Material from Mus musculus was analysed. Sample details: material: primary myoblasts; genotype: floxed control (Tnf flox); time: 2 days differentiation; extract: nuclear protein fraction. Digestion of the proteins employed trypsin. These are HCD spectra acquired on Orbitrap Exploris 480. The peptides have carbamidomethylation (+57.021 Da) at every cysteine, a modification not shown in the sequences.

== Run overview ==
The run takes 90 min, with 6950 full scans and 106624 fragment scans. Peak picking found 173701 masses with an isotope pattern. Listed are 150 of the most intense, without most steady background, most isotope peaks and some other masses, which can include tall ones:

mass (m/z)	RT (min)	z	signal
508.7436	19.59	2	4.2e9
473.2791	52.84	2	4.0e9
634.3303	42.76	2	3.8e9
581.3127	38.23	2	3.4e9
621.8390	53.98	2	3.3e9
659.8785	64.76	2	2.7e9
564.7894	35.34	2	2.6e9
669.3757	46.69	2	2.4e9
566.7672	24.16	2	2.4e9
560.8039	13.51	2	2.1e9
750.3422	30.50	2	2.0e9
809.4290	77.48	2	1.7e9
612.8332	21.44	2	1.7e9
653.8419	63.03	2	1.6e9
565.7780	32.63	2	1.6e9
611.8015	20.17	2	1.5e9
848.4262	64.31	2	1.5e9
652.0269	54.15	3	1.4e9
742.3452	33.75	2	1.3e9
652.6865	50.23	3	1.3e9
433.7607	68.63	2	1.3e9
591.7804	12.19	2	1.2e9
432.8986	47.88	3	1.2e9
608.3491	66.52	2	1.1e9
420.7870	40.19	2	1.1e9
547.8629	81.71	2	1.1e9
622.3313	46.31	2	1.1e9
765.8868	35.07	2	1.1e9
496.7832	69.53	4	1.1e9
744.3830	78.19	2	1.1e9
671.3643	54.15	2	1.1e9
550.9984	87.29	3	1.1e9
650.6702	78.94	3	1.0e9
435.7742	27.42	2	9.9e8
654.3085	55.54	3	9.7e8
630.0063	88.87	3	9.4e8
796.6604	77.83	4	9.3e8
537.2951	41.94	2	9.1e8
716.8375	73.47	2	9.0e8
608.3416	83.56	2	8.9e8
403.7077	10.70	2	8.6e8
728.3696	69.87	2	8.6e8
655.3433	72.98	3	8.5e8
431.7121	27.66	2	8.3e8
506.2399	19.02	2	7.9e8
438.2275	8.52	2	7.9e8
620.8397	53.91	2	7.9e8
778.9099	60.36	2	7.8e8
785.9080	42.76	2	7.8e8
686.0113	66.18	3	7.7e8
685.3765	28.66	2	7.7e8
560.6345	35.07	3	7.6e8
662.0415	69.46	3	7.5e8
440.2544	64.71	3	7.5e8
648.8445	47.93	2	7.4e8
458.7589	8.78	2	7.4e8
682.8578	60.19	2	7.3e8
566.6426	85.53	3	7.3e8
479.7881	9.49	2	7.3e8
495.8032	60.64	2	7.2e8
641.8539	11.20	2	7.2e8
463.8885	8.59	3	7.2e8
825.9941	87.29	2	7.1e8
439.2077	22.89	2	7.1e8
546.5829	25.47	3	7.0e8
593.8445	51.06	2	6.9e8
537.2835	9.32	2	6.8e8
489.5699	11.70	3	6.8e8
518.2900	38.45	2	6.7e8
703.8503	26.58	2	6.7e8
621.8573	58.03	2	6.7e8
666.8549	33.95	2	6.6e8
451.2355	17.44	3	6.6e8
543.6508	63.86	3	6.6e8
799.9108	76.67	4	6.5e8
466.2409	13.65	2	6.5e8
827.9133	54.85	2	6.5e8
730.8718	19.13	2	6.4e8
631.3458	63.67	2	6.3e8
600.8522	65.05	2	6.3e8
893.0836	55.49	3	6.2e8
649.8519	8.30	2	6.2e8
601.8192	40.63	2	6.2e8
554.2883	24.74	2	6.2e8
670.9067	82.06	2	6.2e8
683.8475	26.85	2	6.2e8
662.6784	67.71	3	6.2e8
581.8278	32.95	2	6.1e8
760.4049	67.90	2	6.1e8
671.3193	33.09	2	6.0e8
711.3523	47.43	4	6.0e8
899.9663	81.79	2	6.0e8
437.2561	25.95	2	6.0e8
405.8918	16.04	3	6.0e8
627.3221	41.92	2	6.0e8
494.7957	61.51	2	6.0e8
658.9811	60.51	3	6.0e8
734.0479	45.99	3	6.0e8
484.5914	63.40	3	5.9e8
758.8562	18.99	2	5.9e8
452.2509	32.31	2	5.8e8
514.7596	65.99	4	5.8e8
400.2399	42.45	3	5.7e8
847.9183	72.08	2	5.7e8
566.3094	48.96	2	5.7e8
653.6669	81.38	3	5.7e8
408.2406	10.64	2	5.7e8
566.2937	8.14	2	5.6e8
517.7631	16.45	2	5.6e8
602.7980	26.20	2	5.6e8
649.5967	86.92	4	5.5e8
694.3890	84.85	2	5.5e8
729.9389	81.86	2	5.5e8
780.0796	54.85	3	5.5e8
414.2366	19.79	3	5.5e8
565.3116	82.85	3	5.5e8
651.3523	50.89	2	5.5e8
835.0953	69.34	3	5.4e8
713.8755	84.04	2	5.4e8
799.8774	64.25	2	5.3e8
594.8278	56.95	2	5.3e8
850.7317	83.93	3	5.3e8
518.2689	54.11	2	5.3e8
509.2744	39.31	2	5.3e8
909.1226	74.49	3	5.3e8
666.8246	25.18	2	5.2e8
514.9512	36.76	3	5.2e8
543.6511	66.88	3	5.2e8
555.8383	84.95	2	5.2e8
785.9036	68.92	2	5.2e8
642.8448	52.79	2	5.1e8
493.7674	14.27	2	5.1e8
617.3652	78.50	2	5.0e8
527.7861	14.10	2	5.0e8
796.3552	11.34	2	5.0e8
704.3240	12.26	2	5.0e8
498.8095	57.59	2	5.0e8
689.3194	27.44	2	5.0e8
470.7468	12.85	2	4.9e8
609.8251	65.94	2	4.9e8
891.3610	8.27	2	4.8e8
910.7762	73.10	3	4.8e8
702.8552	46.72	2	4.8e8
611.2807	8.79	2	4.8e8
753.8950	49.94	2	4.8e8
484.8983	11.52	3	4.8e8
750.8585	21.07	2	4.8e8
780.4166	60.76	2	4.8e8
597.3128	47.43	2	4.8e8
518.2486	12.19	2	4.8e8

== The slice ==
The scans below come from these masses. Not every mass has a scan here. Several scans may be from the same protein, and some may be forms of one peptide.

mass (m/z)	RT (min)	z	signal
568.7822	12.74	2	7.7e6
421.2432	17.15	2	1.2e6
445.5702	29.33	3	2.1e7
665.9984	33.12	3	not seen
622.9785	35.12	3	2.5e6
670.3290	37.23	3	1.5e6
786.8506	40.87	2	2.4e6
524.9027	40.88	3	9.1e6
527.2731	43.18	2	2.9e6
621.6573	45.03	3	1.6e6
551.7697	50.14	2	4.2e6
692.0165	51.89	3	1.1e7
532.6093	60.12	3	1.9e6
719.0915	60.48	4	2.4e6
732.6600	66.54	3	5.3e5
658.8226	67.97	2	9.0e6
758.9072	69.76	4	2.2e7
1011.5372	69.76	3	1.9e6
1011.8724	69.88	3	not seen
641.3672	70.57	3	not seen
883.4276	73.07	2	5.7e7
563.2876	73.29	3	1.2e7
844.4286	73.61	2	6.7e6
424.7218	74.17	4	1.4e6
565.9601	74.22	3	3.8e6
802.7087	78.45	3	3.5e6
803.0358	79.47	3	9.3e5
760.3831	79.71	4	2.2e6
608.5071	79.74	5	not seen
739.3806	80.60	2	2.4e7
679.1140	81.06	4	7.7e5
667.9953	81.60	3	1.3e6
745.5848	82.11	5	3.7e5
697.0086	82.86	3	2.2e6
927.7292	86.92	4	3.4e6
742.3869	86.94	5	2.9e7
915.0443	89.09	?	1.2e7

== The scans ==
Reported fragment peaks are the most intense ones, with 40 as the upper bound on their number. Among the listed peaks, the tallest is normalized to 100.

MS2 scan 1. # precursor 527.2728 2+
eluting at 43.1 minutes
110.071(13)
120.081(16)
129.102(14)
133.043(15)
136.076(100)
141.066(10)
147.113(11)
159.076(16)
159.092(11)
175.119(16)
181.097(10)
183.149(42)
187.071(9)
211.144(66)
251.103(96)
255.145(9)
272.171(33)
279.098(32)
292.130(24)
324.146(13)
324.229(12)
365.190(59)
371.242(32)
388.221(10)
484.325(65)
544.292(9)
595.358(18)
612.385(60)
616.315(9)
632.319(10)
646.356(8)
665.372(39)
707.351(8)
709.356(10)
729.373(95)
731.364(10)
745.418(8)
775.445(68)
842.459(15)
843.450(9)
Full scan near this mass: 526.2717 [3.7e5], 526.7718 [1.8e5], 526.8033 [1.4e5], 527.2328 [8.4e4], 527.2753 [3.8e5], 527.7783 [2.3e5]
Annotated peaks:
mz,ion
175.119,y1+
272.171,y2+
371.242,y3+
484.325,y4+
612.385,y5+
775.445,y6+
279.098,b2+
255.145,y2-NH3+
595.358,y5-NH3+
251.103,a2+
292.130,int YQ
136.076,imm Y
Top hit: DYYQIVPR (0.99)
From: Protein O-glucosyltransferase 1 (Poglut1, Q8BYB9)

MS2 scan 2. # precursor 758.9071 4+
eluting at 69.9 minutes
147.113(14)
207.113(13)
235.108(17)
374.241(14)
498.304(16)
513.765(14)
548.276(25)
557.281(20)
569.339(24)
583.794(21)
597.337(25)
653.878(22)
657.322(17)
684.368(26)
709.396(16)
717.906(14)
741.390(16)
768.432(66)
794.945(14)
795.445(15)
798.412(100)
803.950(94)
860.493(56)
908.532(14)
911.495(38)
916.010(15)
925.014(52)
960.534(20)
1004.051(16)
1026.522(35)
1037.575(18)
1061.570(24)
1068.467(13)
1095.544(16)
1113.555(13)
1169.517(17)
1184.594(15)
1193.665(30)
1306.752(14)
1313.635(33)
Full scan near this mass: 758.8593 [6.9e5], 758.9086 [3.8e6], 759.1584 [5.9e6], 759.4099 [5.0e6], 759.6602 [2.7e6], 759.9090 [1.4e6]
Annotated peaks:
mz,ion
147.113,y1+
374.241,y4+
908.532,y9+
1037.575,y10+
1193.665,y12+
597.337,y12++
1306.752,y13+
653.878,y13++
717.906,y14++
768.432,y15++
803.950,y16++
860.493,y17++
925.014,y18++
960.534,y19++
1004.051,y20++
1061.570,y21++
498.304,b4+
569.339,b5+
684.368,b6+
741.390,b7+
798.412,b8+
911.495,b9+
1026.522,b10+
513.765,b10++
1113.555,b11+
557.281,b11++
1184.594,b12+
1313.635,b13+
657.322,b13++
709.396,y14-NH3++
794.945,y16-H2O++
795.445,y16-NH3++
916.010,y18-H2O++
1095.544,b11-H2O+
548.276,b11-H2O++
583.794,b12-H2O++
Top hit: RLEVADGGLDSAELATQLGVEHQAVVGAVK (0.99)
From: Phenylalanine--tRNA ligase alpha subunit (Farsa, Q8C0C7)

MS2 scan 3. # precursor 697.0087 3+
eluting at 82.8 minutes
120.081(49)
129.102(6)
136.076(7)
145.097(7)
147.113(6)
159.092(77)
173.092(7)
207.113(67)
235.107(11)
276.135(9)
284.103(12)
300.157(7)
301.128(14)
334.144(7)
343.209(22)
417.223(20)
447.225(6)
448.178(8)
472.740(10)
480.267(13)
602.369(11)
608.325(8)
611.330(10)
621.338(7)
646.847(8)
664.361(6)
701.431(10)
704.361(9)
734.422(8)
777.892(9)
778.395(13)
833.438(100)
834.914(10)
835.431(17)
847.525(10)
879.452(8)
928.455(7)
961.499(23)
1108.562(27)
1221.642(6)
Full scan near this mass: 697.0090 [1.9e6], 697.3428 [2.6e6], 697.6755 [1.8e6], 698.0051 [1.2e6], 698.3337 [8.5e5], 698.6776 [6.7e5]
Annotated peaks:
mz,ion
343.209,y3+
480.267,y4+
608.325,y5+
833.438,y7+
417.223,y7++
961.499,y8+
1108.562,y9+
1221.642,y10+
611.330,y10++
646.847,y11++
704.361,y12++
777.892,y13++
834.914,y14++
235.107,b2+
472.740,y8-NH3++
207.113,a2+
276.135,int FQ
300.157,int DAL
301.128,int WN
447.225,int FDAL
120.081,imm F
159.092,imm W
778.395,y13++ isotope
Top hit: SFWNFDALFQPQQHPAR (0.99)
From: Phenylalanine--tRNA ligase alpha subunit (Farsa, Q8C0C7)

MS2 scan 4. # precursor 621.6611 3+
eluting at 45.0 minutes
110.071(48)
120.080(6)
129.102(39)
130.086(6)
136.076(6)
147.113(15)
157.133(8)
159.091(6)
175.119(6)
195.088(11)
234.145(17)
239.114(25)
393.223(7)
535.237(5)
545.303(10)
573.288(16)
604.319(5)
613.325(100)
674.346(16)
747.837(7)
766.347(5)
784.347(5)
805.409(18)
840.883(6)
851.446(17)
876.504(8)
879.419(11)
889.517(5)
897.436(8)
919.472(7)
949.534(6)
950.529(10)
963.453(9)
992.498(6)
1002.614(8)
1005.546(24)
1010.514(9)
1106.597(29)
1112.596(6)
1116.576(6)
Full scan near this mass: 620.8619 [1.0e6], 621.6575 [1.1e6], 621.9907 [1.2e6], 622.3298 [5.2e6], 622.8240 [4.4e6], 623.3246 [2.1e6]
Annotated peaks:
mz,ion
175.119,y1+
545.303,y4+
674.346,y5+
963.453,y8+
Top hit: LKETVLSEGTMEQELR (0.90)
From: Dedicator of cytokinesis protein 6 (Dock6, Q8VDR9)
Probable co-eluting peptide: HTESLESLLSK (2+), giving y1+ 147.113, y2+ 234.145, b2+ 239.114, b7+ 784.347, y8+ 876.504, b8+ 897.436, y9+ 1005.546, b9+ 1010.514, y10+ 1106.597

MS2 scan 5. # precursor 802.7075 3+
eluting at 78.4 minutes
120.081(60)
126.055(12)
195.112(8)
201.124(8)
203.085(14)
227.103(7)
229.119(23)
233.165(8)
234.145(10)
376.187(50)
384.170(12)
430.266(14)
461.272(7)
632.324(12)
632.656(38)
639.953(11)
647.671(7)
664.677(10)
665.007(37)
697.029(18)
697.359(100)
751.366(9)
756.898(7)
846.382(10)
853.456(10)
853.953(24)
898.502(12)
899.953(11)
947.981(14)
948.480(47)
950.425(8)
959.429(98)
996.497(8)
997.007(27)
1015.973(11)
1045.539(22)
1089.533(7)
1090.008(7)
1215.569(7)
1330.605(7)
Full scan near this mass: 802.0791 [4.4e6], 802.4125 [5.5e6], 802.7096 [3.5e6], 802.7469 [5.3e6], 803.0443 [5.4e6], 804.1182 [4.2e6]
Annotated peaks:
mz,ion
234.145,y2+
430.266,y4+
1215.569,y11+
1330.605,y12+
846.382,y15++
959.429,y17++
1015.973,y18++
229.119,b2+
376.187,b3+
950.425,y17-H2O++
697.359,b6-H2O+
201.124,a2+
227.103,int PE
120.081,imm F
Top hit: LDFLPEMMVDHCSLNSSPVSK (0.90)
From: Isoform 4 of CUGBP Elav-like family member 1 (Celf1, P28659-4)

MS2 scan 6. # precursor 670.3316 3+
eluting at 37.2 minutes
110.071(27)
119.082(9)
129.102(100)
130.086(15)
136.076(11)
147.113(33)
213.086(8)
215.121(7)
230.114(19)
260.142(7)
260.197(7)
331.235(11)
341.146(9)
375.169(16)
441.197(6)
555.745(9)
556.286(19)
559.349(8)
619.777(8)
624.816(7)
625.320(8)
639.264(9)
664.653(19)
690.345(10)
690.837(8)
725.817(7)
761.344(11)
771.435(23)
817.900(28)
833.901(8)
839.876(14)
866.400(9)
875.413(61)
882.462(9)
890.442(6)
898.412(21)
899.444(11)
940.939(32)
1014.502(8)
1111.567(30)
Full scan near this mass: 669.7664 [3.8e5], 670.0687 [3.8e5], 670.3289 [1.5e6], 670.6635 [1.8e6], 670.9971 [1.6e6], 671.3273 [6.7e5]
Annotated peaks:
mz,ion
147.113,y1+
260.197,y2+
331.235,y3+
559.349,y5+
771.435,y7+
1014.502,y9+
1111.567,y10+
556.286,y10++
624.816,y11++
817.900,y15++
875.413,y16++
940.939,y17++
260.142,b2+
375.169,b3+
761.344,b7+
898.412,b8+
555.745,b10++
619.777,b11++
725.817,b13++
839.876,b15++
129.102,y1-H2O+
130.086,y1-NH3+
215.121,y4-NH3++
882.462,y8-NH3+
441.197,b8-NH3++
866.400,b16-H2O++
664.653,parent-NH3+++
213.086,int PD
341.146,int PDQ
625.320,int PDLDAI
110.071,imm H
Top hit: KMN(deam)GTLDHPDQPDLDAIK (0.90)
From: Isoform 4 of CUGBP Elav-like family member 1 (Celf1, P28659-4)

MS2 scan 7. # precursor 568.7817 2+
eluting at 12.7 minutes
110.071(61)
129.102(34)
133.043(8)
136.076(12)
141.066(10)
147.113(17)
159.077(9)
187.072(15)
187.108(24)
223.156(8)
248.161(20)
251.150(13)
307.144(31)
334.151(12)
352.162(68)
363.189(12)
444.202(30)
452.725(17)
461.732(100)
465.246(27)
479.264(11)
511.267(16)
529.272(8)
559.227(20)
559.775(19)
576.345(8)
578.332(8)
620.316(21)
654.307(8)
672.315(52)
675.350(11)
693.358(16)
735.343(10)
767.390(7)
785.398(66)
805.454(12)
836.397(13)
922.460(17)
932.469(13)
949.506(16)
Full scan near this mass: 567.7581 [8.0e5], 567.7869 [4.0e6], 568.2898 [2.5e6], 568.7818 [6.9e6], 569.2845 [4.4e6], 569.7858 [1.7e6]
Annotated peaks:
mz,ion
147.113,y1+
307.144,y2+
444.202,y3+
559.227,y4+
672.315,y5+
785.398,y6+
922.460,y7+
461.732,y7++
511.267,y8++
352.162,b3+
465.246,b4+
578.332,b5+
693.358,b6+
129.102,y1-H2O+
654.307,y5-H2O+
767.390,y6-H2O+
452.725,y7-H2O++
334.151,b3-H2O+
675.350,b6-H2O+
187.108,a2+
559.775,parent-H2O++
223.156,int HL-CO
251.150,int HL
479.264,int HLID
110.071,imm H
133.043,imm C(cam)
Top hit: DVHLIDHCK (0.99)
From: Protein O-glucosyltransferase 1 (Poglut1, Q8BYB9)

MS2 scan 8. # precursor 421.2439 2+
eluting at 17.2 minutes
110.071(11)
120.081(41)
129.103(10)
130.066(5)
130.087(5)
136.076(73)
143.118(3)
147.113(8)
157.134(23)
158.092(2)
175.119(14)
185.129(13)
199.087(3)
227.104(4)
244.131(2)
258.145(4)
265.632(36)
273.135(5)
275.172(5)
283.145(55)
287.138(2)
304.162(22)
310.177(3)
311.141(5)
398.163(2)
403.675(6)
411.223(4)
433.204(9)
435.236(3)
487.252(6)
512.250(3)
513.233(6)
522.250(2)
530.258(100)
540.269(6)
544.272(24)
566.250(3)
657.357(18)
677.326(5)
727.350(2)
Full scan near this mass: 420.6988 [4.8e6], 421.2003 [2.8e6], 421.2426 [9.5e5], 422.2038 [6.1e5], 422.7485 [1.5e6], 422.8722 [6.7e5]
Annotated peaks:
mz,ion
147.113,y1+
275.172,y2+
487.252,y4+
244.131,y4++
544.272,y5+
657.357,y6+
185.129,b2+
129.103,y1-H2O+
130.087,y1-NH3+
258.145,y2-NH3+
157.134,a2+
Top hit: ALIGPDQK (0.99)
From: Dedicator of cytokinesis protein 6 (Dock6, Q8VDR9)

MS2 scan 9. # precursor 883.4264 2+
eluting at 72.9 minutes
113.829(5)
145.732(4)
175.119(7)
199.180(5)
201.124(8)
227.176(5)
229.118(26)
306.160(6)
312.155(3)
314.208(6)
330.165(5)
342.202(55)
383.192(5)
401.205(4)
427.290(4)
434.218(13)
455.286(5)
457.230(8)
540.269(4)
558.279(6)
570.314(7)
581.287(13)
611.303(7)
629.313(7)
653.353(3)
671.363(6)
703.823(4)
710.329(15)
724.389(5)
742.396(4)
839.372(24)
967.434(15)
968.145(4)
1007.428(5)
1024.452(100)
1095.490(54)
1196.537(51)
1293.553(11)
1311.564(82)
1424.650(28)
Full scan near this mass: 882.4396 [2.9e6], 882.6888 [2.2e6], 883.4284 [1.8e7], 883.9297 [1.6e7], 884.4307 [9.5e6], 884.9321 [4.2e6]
Annotated peaks:
mz,ion
175.119,y1+
306.160,y2+
434.218,y4+
581.287,y5+
710.329,y6+
839.372,y7+
967.434,y8+
1024.452,y9+
1095.490,y10+
1196.537,y11+
1311.564,y12+
1424.650,y13+
229.118,b2+
342.202,b3+
455.286,b4+
570.314,b5+
671.363,b6+
742.396,b7+
1007.428,y9-NH3+
1293.553,y12-H2O+
703.823,y13-H2O++
653.353,b6-H2O+
724.389,b7-H2O+
201.124,a2+
314.208,a3+
427.290,a4+
199.180,int IL-CO
227.176,int IL
312.155,int LDT-H2O
330.165,int LDT
401.205,int LDTA
457.230,int DILD
Top hit: LDILDTAGQEEFGAMR (0.99)
From: Ras-related protein R-Ras2 (Rras2, P62071) (or a close relative)

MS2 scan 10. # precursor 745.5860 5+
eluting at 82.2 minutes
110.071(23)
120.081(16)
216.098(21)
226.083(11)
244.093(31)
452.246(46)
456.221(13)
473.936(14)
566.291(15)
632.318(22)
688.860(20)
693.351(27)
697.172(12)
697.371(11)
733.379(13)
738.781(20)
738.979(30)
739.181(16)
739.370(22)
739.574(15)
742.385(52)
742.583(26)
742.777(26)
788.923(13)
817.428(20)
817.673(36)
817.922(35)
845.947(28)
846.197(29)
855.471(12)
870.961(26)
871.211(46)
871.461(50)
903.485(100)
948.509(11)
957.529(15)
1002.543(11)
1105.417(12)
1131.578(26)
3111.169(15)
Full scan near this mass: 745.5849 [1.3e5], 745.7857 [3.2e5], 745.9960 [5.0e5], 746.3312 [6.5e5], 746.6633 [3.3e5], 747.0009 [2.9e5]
Annotated peaks:
mz,ion
473.936,y13+++
1002.543,y19++
244.093,b2+
226.083,b2-H2O+
216.098,a2+
110.071,imm H
120.081,imm F
Top hit: NETLDATHLAEFHQIEGVIADHGLTLGHLM(ox)GVLR (0.60)
From: Phenylalanine--tRNA ligase alpha subunit (Farsa, Q8C0C7), if the peptide is right

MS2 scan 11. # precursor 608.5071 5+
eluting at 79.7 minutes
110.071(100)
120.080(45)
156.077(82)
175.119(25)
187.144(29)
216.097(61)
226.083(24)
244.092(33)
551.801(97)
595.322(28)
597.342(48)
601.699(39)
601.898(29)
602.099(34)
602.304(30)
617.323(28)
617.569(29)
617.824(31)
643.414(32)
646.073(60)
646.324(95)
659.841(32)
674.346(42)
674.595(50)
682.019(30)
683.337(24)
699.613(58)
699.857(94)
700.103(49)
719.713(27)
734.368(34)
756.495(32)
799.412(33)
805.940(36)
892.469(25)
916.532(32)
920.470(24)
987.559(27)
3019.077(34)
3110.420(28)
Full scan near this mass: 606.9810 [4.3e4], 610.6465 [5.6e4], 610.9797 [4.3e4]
Annotated peaks:
mz,ion
156.077,y1+
597.342,y6+
920.470,y9+
595.322,y12++
659.841,y13++
682.019,y19+++
719.713,y20+++
244.092,b2+
226.083,b2-H2O+
216.097,a2+
110.071,imm H
120.080,imm F
Top hit: NETLDATHLAEFHQIEGVIADHGLTLGH (0.90)
From: Phenylalanine--tRNA ligase alpha subunit (Farsa, Q8C0C7)

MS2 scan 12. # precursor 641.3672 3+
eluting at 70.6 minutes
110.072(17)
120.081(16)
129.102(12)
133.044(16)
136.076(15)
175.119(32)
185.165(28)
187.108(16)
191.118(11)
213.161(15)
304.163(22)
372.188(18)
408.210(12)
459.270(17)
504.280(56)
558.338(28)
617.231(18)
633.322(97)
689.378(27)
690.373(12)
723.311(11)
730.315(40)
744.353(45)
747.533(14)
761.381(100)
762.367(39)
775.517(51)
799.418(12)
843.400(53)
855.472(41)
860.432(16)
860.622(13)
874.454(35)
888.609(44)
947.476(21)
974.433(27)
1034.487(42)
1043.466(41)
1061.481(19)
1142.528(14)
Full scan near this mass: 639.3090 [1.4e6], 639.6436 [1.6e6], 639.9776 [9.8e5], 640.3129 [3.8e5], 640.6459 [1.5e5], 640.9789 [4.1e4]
Annotated peaks:
mz,ion
175.119,y1+
459.270,y4+
558.338,y5+
689.378,y6+
874.454,y8+
1034.487,y9+
855.472,y15++
213.161,b2+
775.517,b7+
888.609,b8+
185.165,a2+
133.044,imm C(cam)
Top hit: LVVRPPIICGQMVNLGR (0.99)
From: Dedicator of cytokinesis protein 6 (Dock6, Q8VDR9)

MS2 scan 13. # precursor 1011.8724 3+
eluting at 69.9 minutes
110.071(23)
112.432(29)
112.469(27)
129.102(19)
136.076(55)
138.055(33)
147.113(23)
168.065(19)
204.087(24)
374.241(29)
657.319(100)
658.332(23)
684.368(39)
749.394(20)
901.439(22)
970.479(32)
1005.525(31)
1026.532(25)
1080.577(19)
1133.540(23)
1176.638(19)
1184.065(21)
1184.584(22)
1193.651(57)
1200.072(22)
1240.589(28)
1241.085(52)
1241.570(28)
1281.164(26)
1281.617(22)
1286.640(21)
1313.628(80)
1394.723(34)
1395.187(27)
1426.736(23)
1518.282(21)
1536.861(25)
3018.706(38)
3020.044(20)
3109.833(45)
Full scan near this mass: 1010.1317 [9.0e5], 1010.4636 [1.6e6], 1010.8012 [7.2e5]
Annotated peaks:
mz,ion
147.113,y1+
374.241,y4+
1193.651,y12+
684.368,b6+
1026.532,b10+
1184.584,b12+
1313.628,b13+
657.319,b13++
1426.736,b14+
749.394,b15++
129.102,y1-H2O+
1176.638,y12-NH3+
1005.525,parent-H2O+++
110.071,imm H
Top hit: RLEVADGGLDSAELATQLGVEHQAVVGAVK as its M+1 isotope (0.60); else RLEVADGGLDSAELATQ(deam)LGVEHQAVVGAVK (0.25)
From: Phenylalanine--tRNA ligase alpha subunit (Farsa, Q8C0C7)

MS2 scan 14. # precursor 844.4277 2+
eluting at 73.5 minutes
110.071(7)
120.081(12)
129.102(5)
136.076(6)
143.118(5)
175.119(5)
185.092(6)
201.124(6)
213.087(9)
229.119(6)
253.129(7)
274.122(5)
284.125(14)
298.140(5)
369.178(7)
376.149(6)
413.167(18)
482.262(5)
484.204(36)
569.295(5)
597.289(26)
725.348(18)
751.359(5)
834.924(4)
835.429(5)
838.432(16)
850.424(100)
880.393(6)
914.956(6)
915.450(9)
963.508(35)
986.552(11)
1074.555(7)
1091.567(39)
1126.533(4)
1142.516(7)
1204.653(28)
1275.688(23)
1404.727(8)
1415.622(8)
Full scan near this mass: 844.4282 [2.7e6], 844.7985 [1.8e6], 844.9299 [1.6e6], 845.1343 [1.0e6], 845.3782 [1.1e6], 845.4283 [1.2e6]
Annotated peaks:
mz,ion
175.119,y1+
850.424,y7+
963.508,y8+
482.262,y8++
1091.567,y9+
1204.653,y10+
1275.688,y11+
1404.727,y12+
213.087,b2+
284.125,b3+
413.167,b4+
484.204,b5+
597.289,b6+
725.348,b7+
838.432,b8+
185.092,a2+
569.295,a6+
835.429,parent-H2O++
298.140,int PAE
369.178,int PAEA
136.076,imm Y
Top hit: DPAEALQLPMGYVQR (0.99)
From: Phenylalanine--tRNA ligase alpha subunit (Farsa, Q8C0C7)

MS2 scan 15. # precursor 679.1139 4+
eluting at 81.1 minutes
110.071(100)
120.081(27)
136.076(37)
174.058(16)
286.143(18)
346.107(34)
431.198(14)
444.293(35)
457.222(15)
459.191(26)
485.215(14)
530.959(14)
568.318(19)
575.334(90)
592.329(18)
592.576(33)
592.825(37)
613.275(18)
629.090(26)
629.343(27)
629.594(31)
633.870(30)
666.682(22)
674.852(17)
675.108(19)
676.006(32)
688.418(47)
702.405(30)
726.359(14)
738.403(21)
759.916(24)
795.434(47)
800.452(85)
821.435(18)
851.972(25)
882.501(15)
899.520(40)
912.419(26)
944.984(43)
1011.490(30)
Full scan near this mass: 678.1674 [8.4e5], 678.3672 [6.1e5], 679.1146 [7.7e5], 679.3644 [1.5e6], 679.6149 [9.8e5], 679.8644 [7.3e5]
Annotated peaks:
mz,ion
444.293,y4+
575.334,y5+
688.418,y6+
882.501,y8+
633.870,y12++
702.405,y13++
759.916,y14++
795.434,y15++
851.972,y16++
568.318,y16+++
592.329,y22++++
629.090,y23++++
485.215,b4+
613.275,b5+
726.359,b6+
912.419,b8+
1011.490,b9+
944.984,b18++
676.006,b19+++
457.222,a4+
674.852,parent-NH3++++
110.071,imm H
120.081,imm F
592.576,y22++++ isotope
592.825,y22++++ 2nd isotope
629.343,y23++++ isotope
629.594,y23++++ 2nd isotope
675.108,parent-NH3++++ isotope
Top hit: AEFHQIEGVIADHGLTLGHLMGVLR (0.99)
From: Phenylalanine--tRNA ligase alpha subunit (Farsa, Q8C0C7)

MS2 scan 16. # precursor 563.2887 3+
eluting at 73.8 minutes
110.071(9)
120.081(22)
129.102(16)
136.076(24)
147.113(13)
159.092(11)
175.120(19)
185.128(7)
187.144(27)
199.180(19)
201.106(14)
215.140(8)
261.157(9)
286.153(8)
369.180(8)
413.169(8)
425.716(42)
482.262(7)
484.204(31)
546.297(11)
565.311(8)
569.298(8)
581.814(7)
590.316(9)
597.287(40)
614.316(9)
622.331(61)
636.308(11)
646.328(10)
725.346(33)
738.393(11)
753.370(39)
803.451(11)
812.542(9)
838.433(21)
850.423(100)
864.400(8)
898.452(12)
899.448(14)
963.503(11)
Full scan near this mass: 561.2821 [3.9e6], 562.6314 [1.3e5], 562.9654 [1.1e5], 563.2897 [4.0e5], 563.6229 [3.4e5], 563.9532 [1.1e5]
The same neutral mass as scan 14, in a different charge state and at about the same time. Recurring here: scan 14's b5+, b6+, b7+, b8+, y1+, y7+, y8+ and y8++.
Annotated peaks:
mz,ion
175.120,y1+
565.311,y4+
622.331,y5+
753.370,y6+
850.423,y7+
425.716,y7++
963.503,y8+
482.262,y8++
546.297,y9++
738.393,y13++
413.169,b4+
484.204,b5+
597.287,b6+
725.346,b7+
838.433,b8+
286.153,y2-NH3+
569.298,a6+
185.128,int AL
369.180,int PAEA
136.076,imm Y
Top hit: DPAEALQLPMGYVQR (0.99)
From: Phenylalanine--tRNA ligase alpha subunit (Farsa, Q8C0C7)

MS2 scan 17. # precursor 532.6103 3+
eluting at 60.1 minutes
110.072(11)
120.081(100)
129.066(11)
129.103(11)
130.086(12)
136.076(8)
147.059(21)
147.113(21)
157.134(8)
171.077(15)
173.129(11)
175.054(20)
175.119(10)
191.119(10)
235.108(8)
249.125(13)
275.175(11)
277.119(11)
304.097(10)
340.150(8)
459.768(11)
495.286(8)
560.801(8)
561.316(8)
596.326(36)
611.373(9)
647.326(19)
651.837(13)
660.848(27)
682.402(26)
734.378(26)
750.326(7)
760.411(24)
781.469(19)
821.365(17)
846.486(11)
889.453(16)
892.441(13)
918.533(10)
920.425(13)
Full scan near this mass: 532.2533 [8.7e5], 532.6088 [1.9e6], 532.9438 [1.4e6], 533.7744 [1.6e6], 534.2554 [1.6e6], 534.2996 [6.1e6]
Annotated peaks:
mz,ion
175.119,y1+
682.402,y6+
781.469,y7+
918.533,y8+
459.768,y8++
495.286,y9++
560.801,y10++
596.326,y11++
660.848,y12++
734.378,y13++
129.066,b2+
651.837,y12-H2O++
249.125,int FE-CO
277.119,int FE
110.072,imm H
120.081,imm F
Top hit: GAFEAMAHVASLVHR (0.99)
From: Dedicator of cytokinesis protein 6 (Dock6, Q8VDR9)

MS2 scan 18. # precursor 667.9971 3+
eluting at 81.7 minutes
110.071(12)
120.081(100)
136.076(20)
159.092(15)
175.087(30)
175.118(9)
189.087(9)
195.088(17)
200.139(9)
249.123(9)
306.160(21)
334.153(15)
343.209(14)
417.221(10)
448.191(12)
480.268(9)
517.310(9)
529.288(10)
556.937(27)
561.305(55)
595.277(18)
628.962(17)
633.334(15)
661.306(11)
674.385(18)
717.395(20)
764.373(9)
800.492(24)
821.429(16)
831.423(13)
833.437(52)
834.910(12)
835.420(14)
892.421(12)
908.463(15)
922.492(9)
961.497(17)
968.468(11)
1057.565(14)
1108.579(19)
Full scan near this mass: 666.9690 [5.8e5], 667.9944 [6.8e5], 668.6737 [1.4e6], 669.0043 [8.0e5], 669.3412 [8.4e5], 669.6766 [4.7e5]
Compared with scan 3, the neutral mass is about 87.03 Da lighter. Shared peaks include scan 3's y3+, y4+, y7+, y7++, y8+, y9+ and y14++.
Annotated peaks:
mz,ion
175.118,y1+
343.209,y3+
480.268,y4+
833.437,y7+
417.221,y7++
961.497,y8+
1108.579,y9+
834.910,y14++
334.153,b2+
448.191,b3+
306.160,a2+
110.071,imm H
120.081,imm F
159.092,imm W
Top hit: FWNFDALFQPQQHPAR (0.99)
From: Phenylalanine--tRNA ligase alpha subunit (Farsa, Q8C0C7)

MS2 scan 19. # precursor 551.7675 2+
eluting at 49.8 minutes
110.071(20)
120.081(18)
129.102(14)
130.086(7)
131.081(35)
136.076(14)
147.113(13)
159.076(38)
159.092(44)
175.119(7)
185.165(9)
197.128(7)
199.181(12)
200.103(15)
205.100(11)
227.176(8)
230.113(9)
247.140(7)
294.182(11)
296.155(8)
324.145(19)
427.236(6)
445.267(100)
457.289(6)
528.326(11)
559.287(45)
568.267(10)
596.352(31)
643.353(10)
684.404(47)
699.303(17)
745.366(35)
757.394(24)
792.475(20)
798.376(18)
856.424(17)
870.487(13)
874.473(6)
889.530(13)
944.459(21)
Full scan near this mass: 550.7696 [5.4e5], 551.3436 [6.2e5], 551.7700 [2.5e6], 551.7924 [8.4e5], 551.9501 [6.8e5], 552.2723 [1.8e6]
Annotated peaks:
mz,ion
147.113,y1+
559.287,y4+
745.366,y5+
944.459,y7+
159.076,b2+
230.113,b3+
129.102,y1-H2O+
130.086,y1-NH3+
131.081,a2+
159.092,imm W
Top hit: SAAQWPWEK (0.90)
From: Protein O-glucosyltransferase 1 (Poglut1, Q8BYB9)
Probable co-eluting peptide: HWPFMVVNDAGRPK (3+), giving b2+ 324.145, y4+ 457.289, y5+ 528.326, b4+ 568.267, y6+ 643.353, b5+ 699.303, y7+ 757.394, b6+ 798.376

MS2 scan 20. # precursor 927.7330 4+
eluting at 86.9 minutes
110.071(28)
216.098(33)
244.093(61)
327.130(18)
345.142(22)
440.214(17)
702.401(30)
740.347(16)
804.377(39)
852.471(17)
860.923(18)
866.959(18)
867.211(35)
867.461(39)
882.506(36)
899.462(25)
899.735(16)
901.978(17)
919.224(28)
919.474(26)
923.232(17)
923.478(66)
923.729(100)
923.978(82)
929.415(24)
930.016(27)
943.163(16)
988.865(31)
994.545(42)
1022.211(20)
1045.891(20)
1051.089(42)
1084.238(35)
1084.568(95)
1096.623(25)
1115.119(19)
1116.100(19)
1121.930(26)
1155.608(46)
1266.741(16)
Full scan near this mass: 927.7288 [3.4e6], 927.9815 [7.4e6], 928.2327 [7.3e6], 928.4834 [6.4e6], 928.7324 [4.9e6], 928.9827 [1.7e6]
Relative to scan 11, this peptide measures about 669.40 Da heavier. The peaks in common include scan 11's b2+. Shifted by that mass, divided by the ion's charge: that scan's y6+ to 1266.741 (y12+ here), y12++ to 930.016 (y18++ here), y13++ to 994.545 (y19++ here).
Annotated peaks:
mz,ion
882.506,y8+
1096.623,y10+
1266.741,y12+
702.401,y13++
930.016,y18++
994.545,y19++
1051.089,y20++
1115.119,y21++
1022.211,y28+++
1045.891,y29+++
1084.238,y30+++
1121.930,y31+++
1155.608,y32+++
866.959,y32++++
244.093,b2+
345.142,b3+
740.347,b13++
804.377,b14++
860.923,b15++
327.130,b3-H2O+
440.214,b4-H2O+
216.098,a2+
923.232,parent-H2O++++
923.478,parent-NH3++++
110.071,imm H
867.211,y32++++ isotope
867.461,y32++++ 2nd isotope
923.729,parent-NH3++++ isotope
923.978,parent-NH3++++ 2nd isotope
1084.568,y30+++ isotope
Top hit: NETLDATHLAEFHQIEGVIADHGLTLGHLMGVLR (0.90)
From: Phenylalanine--tRNA ligase alpha subunit (Farsa, Q8C0C7)

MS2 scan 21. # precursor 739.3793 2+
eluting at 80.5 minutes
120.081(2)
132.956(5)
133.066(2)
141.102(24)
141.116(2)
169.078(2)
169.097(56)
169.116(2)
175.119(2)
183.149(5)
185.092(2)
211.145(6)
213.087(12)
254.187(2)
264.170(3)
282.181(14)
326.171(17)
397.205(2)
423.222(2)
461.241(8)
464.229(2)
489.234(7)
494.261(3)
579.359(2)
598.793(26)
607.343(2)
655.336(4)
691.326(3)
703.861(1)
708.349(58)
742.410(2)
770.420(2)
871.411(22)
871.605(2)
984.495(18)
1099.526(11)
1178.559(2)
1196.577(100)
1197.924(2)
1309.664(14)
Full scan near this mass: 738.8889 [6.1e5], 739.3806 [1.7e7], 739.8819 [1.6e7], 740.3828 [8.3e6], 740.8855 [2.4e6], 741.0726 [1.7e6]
Annotated peaks: -
Top hit: no reliable match

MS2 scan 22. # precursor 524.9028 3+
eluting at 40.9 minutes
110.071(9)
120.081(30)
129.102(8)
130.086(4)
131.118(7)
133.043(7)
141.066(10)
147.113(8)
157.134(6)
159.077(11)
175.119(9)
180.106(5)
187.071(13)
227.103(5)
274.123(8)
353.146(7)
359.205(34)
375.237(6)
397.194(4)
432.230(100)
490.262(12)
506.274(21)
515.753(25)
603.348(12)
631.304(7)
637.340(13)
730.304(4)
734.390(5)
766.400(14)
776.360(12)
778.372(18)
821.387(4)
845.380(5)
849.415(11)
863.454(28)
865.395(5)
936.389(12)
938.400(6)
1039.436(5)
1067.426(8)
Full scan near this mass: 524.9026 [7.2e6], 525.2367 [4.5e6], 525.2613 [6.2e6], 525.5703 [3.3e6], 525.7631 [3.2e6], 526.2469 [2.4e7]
Annotated peaks:
mz,ion
175.119,y1+
359.205,y3+
180.106,y3++
506.274,y4+
730.304,y11++
776.360,b6+
936.389,b7+
1067.426,b8+
1039.436,a8+
120.081,imm F
133.043,imm C(cam)
Top hit: LFREDDCMFPSR (0.99)
From: Protein O-glucosyltransferase 1 (Poglut1, Q8BYB9)

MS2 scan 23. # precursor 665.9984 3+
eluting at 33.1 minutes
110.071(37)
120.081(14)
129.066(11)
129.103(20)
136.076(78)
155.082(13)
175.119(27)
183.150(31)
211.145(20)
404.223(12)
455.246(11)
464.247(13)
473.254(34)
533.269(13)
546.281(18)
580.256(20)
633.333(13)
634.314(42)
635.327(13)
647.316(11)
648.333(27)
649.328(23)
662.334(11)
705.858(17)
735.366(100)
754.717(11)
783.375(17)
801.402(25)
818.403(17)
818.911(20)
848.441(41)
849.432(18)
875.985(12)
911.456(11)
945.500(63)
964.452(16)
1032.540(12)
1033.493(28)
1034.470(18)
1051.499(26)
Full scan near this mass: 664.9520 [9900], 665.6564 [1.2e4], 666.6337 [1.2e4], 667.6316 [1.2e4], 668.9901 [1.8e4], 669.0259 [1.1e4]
Annotated peaks:
mz,ion
175.119,y1+
404.223,y3+
533.269,y4+
634.314,y5+
735.366,y6+
848.441,y7+
945.500,y8+
473.254,y8++
1032.540,y9+
801.402,b7+
964.452,b8+
1051.499,b9+
464.247,y8-H2O++
783.375,b7-H2O+
1033.493,b9-H2O+
1034.470,b9-NH3+
183.150,int PI-CO
211.145,int PI
110.071,imm H
136.076,imm Y
Top hit: YQHLSTAYSPITTETQR (0.99)
From: Dedicator of cytokinesis protein 6 (Dock6, Q8VDR9)

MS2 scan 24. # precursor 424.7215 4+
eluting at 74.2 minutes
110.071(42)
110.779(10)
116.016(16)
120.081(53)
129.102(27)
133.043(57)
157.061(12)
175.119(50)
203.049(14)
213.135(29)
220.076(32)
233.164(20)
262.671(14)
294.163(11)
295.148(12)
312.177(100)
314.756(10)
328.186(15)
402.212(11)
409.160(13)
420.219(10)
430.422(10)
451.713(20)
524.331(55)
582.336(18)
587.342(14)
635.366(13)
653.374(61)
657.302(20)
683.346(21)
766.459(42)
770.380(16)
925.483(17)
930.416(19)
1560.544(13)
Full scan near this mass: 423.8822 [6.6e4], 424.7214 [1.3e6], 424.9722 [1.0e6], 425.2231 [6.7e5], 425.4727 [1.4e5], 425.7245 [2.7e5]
Annotated peaks:
mz,ion
175.119,y1+
312.177,y2+
213.135,y3++
524.331,y4+
262.671,y4++
653.374,y5+
766.459,y6+
582.336,y9++
930.416,b8+
295.148,y2-NH3+
635.366,y5-H2O+
133.043,a1+
220.076,a2+
420.219,parent-H2O++++
110.071,imm H
120.081,imm F
Top hit: CSGVEHFILEVIHR (0.99)
From: Protein O-glucosyltransferase 1 (Poglut1, Q8BYB9)

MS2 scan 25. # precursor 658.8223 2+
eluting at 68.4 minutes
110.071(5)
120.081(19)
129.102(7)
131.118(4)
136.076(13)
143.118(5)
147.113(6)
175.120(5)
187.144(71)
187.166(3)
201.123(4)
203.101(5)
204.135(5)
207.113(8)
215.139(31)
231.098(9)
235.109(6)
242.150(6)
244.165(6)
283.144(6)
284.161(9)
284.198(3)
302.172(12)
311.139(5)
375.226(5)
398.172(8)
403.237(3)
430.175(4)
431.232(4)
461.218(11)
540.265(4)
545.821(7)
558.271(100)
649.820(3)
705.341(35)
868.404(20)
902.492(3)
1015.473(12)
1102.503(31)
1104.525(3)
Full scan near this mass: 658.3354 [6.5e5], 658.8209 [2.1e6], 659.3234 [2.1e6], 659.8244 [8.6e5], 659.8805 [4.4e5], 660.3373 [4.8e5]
Annotated peaks:
mz,ion
147.113,y1+
204.135,y2+
461.218,y4+
558.271,y5+
705.341,y6+
868.404,y7+
1015.473,y8+
1102.503,y9+
215.139,b2+
302.172,b3+
129.102,y1-H2O+
284.161,b3-H2O+
431.232,b4-H2O+
187.144,a2+
649.820,parent-H2O++
201.123,int LS
207.113,int SF-CO
235.109,int SF
283.144,int FY-CO
311.139,int FY
398.172,int SFY
120.081,imm F
136.076,imm Y
Top hit: TLSFYFPPCGK (0.99)
From: ATP-binding cassette sub-family F member 2 (Abcf2, Q99LE6)

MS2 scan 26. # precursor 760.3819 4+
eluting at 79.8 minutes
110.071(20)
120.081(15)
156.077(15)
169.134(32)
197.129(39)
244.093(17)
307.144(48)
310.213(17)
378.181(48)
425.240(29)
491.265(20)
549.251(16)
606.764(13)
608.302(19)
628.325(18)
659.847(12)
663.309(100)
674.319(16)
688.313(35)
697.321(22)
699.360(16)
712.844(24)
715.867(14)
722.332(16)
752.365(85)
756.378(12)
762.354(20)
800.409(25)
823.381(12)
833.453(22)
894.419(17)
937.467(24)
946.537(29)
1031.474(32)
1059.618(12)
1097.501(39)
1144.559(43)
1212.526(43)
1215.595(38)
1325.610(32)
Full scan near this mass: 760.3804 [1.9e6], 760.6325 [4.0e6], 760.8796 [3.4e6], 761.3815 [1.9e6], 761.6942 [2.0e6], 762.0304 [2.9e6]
Annotated peaks: -
Top hit: no reliable match

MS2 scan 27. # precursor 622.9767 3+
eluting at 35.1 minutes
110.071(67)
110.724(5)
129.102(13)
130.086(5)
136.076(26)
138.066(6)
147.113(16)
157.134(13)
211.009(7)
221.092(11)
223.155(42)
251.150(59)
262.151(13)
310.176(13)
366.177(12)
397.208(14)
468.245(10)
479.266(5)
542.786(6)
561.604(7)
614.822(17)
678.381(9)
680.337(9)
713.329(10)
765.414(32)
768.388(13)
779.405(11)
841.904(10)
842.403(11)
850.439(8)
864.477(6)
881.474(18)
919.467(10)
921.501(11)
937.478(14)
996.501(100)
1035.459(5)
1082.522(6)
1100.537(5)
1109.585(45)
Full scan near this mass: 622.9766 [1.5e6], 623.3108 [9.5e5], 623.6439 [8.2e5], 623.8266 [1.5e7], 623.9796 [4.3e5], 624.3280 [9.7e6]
Annotated peaks:
mz,ion
262.151,y2+
713.329,y12++
841.904,y15++
561.604,y15+++
157.134,a2+
110.071,imm H
842.403,y15++ isotope
Top hit: AISAVHSLLCSHDVDSR (0.60); else SVVNMEWDKIWAFNK (0.10)
From: Dedicator of cytokinesis protein 6 (Dock6, Q8VDR9), if the peptide is right
Probable co-eluting peptide: HLDLSNVASYK (2+), giving y1+ 147.113, b2+ 251.150, y2+ 310.176, b3+ 366.177, y3+ 397.208, y4+ 468.245, b6+ 680.337, y7+ 768.388, b7+ 779.405, b8+ 850.439, y8+ 881.474, b9+ 937.478, y9+ 996.501, b10+ 1100.537, y10+ 1109.585

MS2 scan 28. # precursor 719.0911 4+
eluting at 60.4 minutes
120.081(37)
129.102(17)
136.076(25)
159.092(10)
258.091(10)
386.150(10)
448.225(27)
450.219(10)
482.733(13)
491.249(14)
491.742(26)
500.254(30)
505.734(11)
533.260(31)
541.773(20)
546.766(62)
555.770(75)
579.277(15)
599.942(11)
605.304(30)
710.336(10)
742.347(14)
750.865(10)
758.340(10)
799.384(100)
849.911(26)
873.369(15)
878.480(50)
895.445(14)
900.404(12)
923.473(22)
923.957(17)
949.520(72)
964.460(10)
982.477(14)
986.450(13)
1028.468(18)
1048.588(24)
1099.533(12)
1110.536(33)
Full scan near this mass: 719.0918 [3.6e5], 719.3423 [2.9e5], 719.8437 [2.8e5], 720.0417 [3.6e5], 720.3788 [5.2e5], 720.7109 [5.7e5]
Annotated peaks: -
Top hit: no peptide assigned

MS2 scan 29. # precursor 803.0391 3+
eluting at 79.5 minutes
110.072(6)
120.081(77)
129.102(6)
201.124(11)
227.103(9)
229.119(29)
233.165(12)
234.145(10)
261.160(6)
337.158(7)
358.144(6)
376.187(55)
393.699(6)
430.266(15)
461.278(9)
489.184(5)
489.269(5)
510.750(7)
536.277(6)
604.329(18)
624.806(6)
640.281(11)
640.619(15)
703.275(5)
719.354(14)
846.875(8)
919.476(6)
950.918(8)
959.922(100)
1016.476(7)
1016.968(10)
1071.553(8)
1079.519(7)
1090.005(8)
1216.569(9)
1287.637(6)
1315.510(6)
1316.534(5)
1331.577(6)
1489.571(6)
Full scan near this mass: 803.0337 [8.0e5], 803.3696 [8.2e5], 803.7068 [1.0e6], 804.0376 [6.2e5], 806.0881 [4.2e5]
Relative to scan 5, this peptide measures about 0.99 Da heavier. The peaks in common include scan 5's b2+, b3+, y2+ and y4+. Moved by the same mass, divided by the ion's charge: scan 5's y11+ to 1216.569, y12+ to 1331.577, y15++ to 846.875, y17++ to 959.922, y18++ to 1016.476.
Annotated peaks:
mz,ion
234.145,y2+
430.266,y4+
604.329,y6+
719.354,y7+
919.476,y9+
1079.519,y10+
1216.569,y11+
1331.577,y12+
846.875,y15++
959.922,y17++
1016.476,y18++
1090.005,y19++
229.119,b2+
376.187,b3+
489.269,b4+
129.102,y1-H2O+
950.918,y17-H2O++
201.124,a2+
461.278,a4+
227.103,int PE
233.165,int FL-CO
261.160,int FL
358.144,int PEM
489.184,int PEMM
703.275,int PEMMVD
110.072,imm H
120.081,imm F
Top hit: LDFLPEMMVDHCSLN(deam)SSPVSK (0.99)
From: Isoform 4 of CUGBP Elav-like family member 1 (Celf1, P28659-4)

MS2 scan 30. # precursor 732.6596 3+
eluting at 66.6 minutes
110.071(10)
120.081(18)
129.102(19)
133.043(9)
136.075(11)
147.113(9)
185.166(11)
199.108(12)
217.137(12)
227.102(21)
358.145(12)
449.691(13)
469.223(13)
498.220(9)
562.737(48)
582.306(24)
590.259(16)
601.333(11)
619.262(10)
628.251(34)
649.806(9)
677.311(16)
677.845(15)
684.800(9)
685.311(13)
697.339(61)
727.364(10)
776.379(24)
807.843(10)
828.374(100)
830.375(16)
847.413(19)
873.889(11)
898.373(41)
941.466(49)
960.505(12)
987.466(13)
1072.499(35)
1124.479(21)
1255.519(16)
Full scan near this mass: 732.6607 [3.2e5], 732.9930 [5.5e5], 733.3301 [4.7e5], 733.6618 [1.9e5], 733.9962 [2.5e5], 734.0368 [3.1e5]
Annotated peaks:
mz,ion
469.223,y3+
582.306,y4+
697.339,y5+
828.374,y6+
941.466,y7+
1072.499,y8+
649.806,y10++
898.373,b7+
449.691,b7++
498.220,b8++
1124.479,b9+
562.737,b9++
1255.519,b10+
628.251,b10++
684.800,b11++
807.843,b13++
619.262,b10-H2O++
199.108,int PE-CO
227.102,int PE
358.145,int PEM
110.071,imm H
136.075,imm Y
Top hit: MKEHQEDPEMLMDLMYR (0.99)
From: Dedicator of cytokinesis protein 6 (Dock6, Q8VDR9)

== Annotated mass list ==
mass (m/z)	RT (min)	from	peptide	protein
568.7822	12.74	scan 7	DVHLIDHCK	Poglut1
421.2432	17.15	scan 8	ALIGPDQK	Dock6
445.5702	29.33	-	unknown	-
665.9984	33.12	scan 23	YQHLSTAYSPITTETQR	Dock6
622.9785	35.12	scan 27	AISAVHSLLCSHDVDSR (uncertain)	Dock6, if the peptide is right
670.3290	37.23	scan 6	KMN(deam)GTLDHPDQPDLDAIK	Celf1
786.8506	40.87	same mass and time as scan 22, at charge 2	LFREDDCMFPSR	Poglut1
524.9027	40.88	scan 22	LFREDDCMFPSR	Poglut1
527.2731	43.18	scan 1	DYYQIVPR	Poglut1
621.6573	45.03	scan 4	LKETVLSEGTMEQELR	Dock6
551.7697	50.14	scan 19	SAAQWPWEK	Poglut1
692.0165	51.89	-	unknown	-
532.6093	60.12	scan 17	GAFEAMAHVASLVHR	Dock6
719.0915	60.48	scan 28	unknown	-
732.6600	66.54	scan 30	MKEHQEDPEMLMDLMYR	Dock6
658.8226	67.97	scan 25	TLSFYFPPCGK	Abcf2
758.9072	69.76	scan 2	RLEVADGGLDSAELATQLGVEHQAVVGAVK	Farsa
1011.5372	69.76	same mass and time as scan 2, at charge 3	RLEVADGGLDSAELATQLGVEHQAVVGAVK	Farsa
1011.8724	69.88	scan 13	RLEVADGGLDSAELATQLGVEHQAVVGAVK as its M+1 isotope (uncertain)	Farsa
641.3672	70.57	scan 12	LVVRPPIICGQMVNLGR	Dock6
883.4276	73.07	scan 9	LDILDTAGQEEFGAMR	Rras2 (or a close relative)
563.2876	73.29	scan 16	DPAEALQLPMGYVQR	Farsa
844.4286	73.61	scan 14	DPAEALQLPMGYVQR	Farsa
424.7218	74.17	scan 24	CSGVEHFILEVIHR	Poglut1
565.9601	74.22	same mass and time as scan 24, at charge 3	CSGVEHFILEVIHR	Poglut1
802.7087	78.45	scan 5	LDFLPEMMVDHCSLNSSPVSK	Celf1
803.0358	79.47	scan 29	LDFLPEMMVDHCSLN(deam)SSPVSK	Celf1
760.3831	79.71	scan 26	unknown	-
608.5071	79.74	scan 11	NETLDATHLAEFHQIEGVIADHGLTLGH	Farsa
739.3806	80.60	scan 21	unknown	-
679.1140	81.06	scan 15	AEFHQIEGVIADHGLTLGHLMGVLR	Farsa
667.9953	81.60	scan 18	FWNFDALFQPQQHPAR	Farsa
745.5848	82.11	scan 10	NETLDATHLAEFHQIEGVIADHGLTLGHLM(ox)GVLR (uncertain)	Farsa, if the peptide is right
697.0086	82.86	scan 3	SFWNFDALFQPQQHPAR	Farsa
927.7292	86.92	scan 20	NETLDATHLAEFHQIEGVIADHGLTLGHLMGVLR	Farsa
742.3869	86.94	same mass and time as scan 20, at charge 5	NETLDATHLAEFHQIEGVIADHGLTLGHLMGVLR	Farsa
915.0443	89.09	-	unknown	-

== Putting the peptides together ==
- Scans 1, 7, 19, 22 and 24: 5 peptides of Protein O-glucosyltransferase 1 (Poglut1, Q8BYB9). These scans cover residues 96-121, 194-202, 256-264 and 379-386 of its 392 residues.
- Scans 2, 3, 11, 13, 14, 15, 16, 18 and 20: 7 peptides of Phenylalanine--tRNA ligase alpha subunit (Farsa, Q8C0C7). These scans cover residues 13-42, 255-271, 281-295 and 359-392 of its 508 residues. Scan 10 may belong here too.
- Scans 4, 8, 12, 17, 23 and 30: 6 peptides of Dedicator of cytokinesis protein 6 (Dock6, Q8VDR9). These scans cover residues 127-143, 741-756, 784-815, 1601-1617 and 2023-2030 of its 2080 residues. Scan 27 may belong here too.
- Scans 5, 6 and 29: 2 peptides of Isoform 4 of CUGBP Elav-like family member 1 (Celf1, P28659-4). These scans cover residues 6-44 of its 513 residues.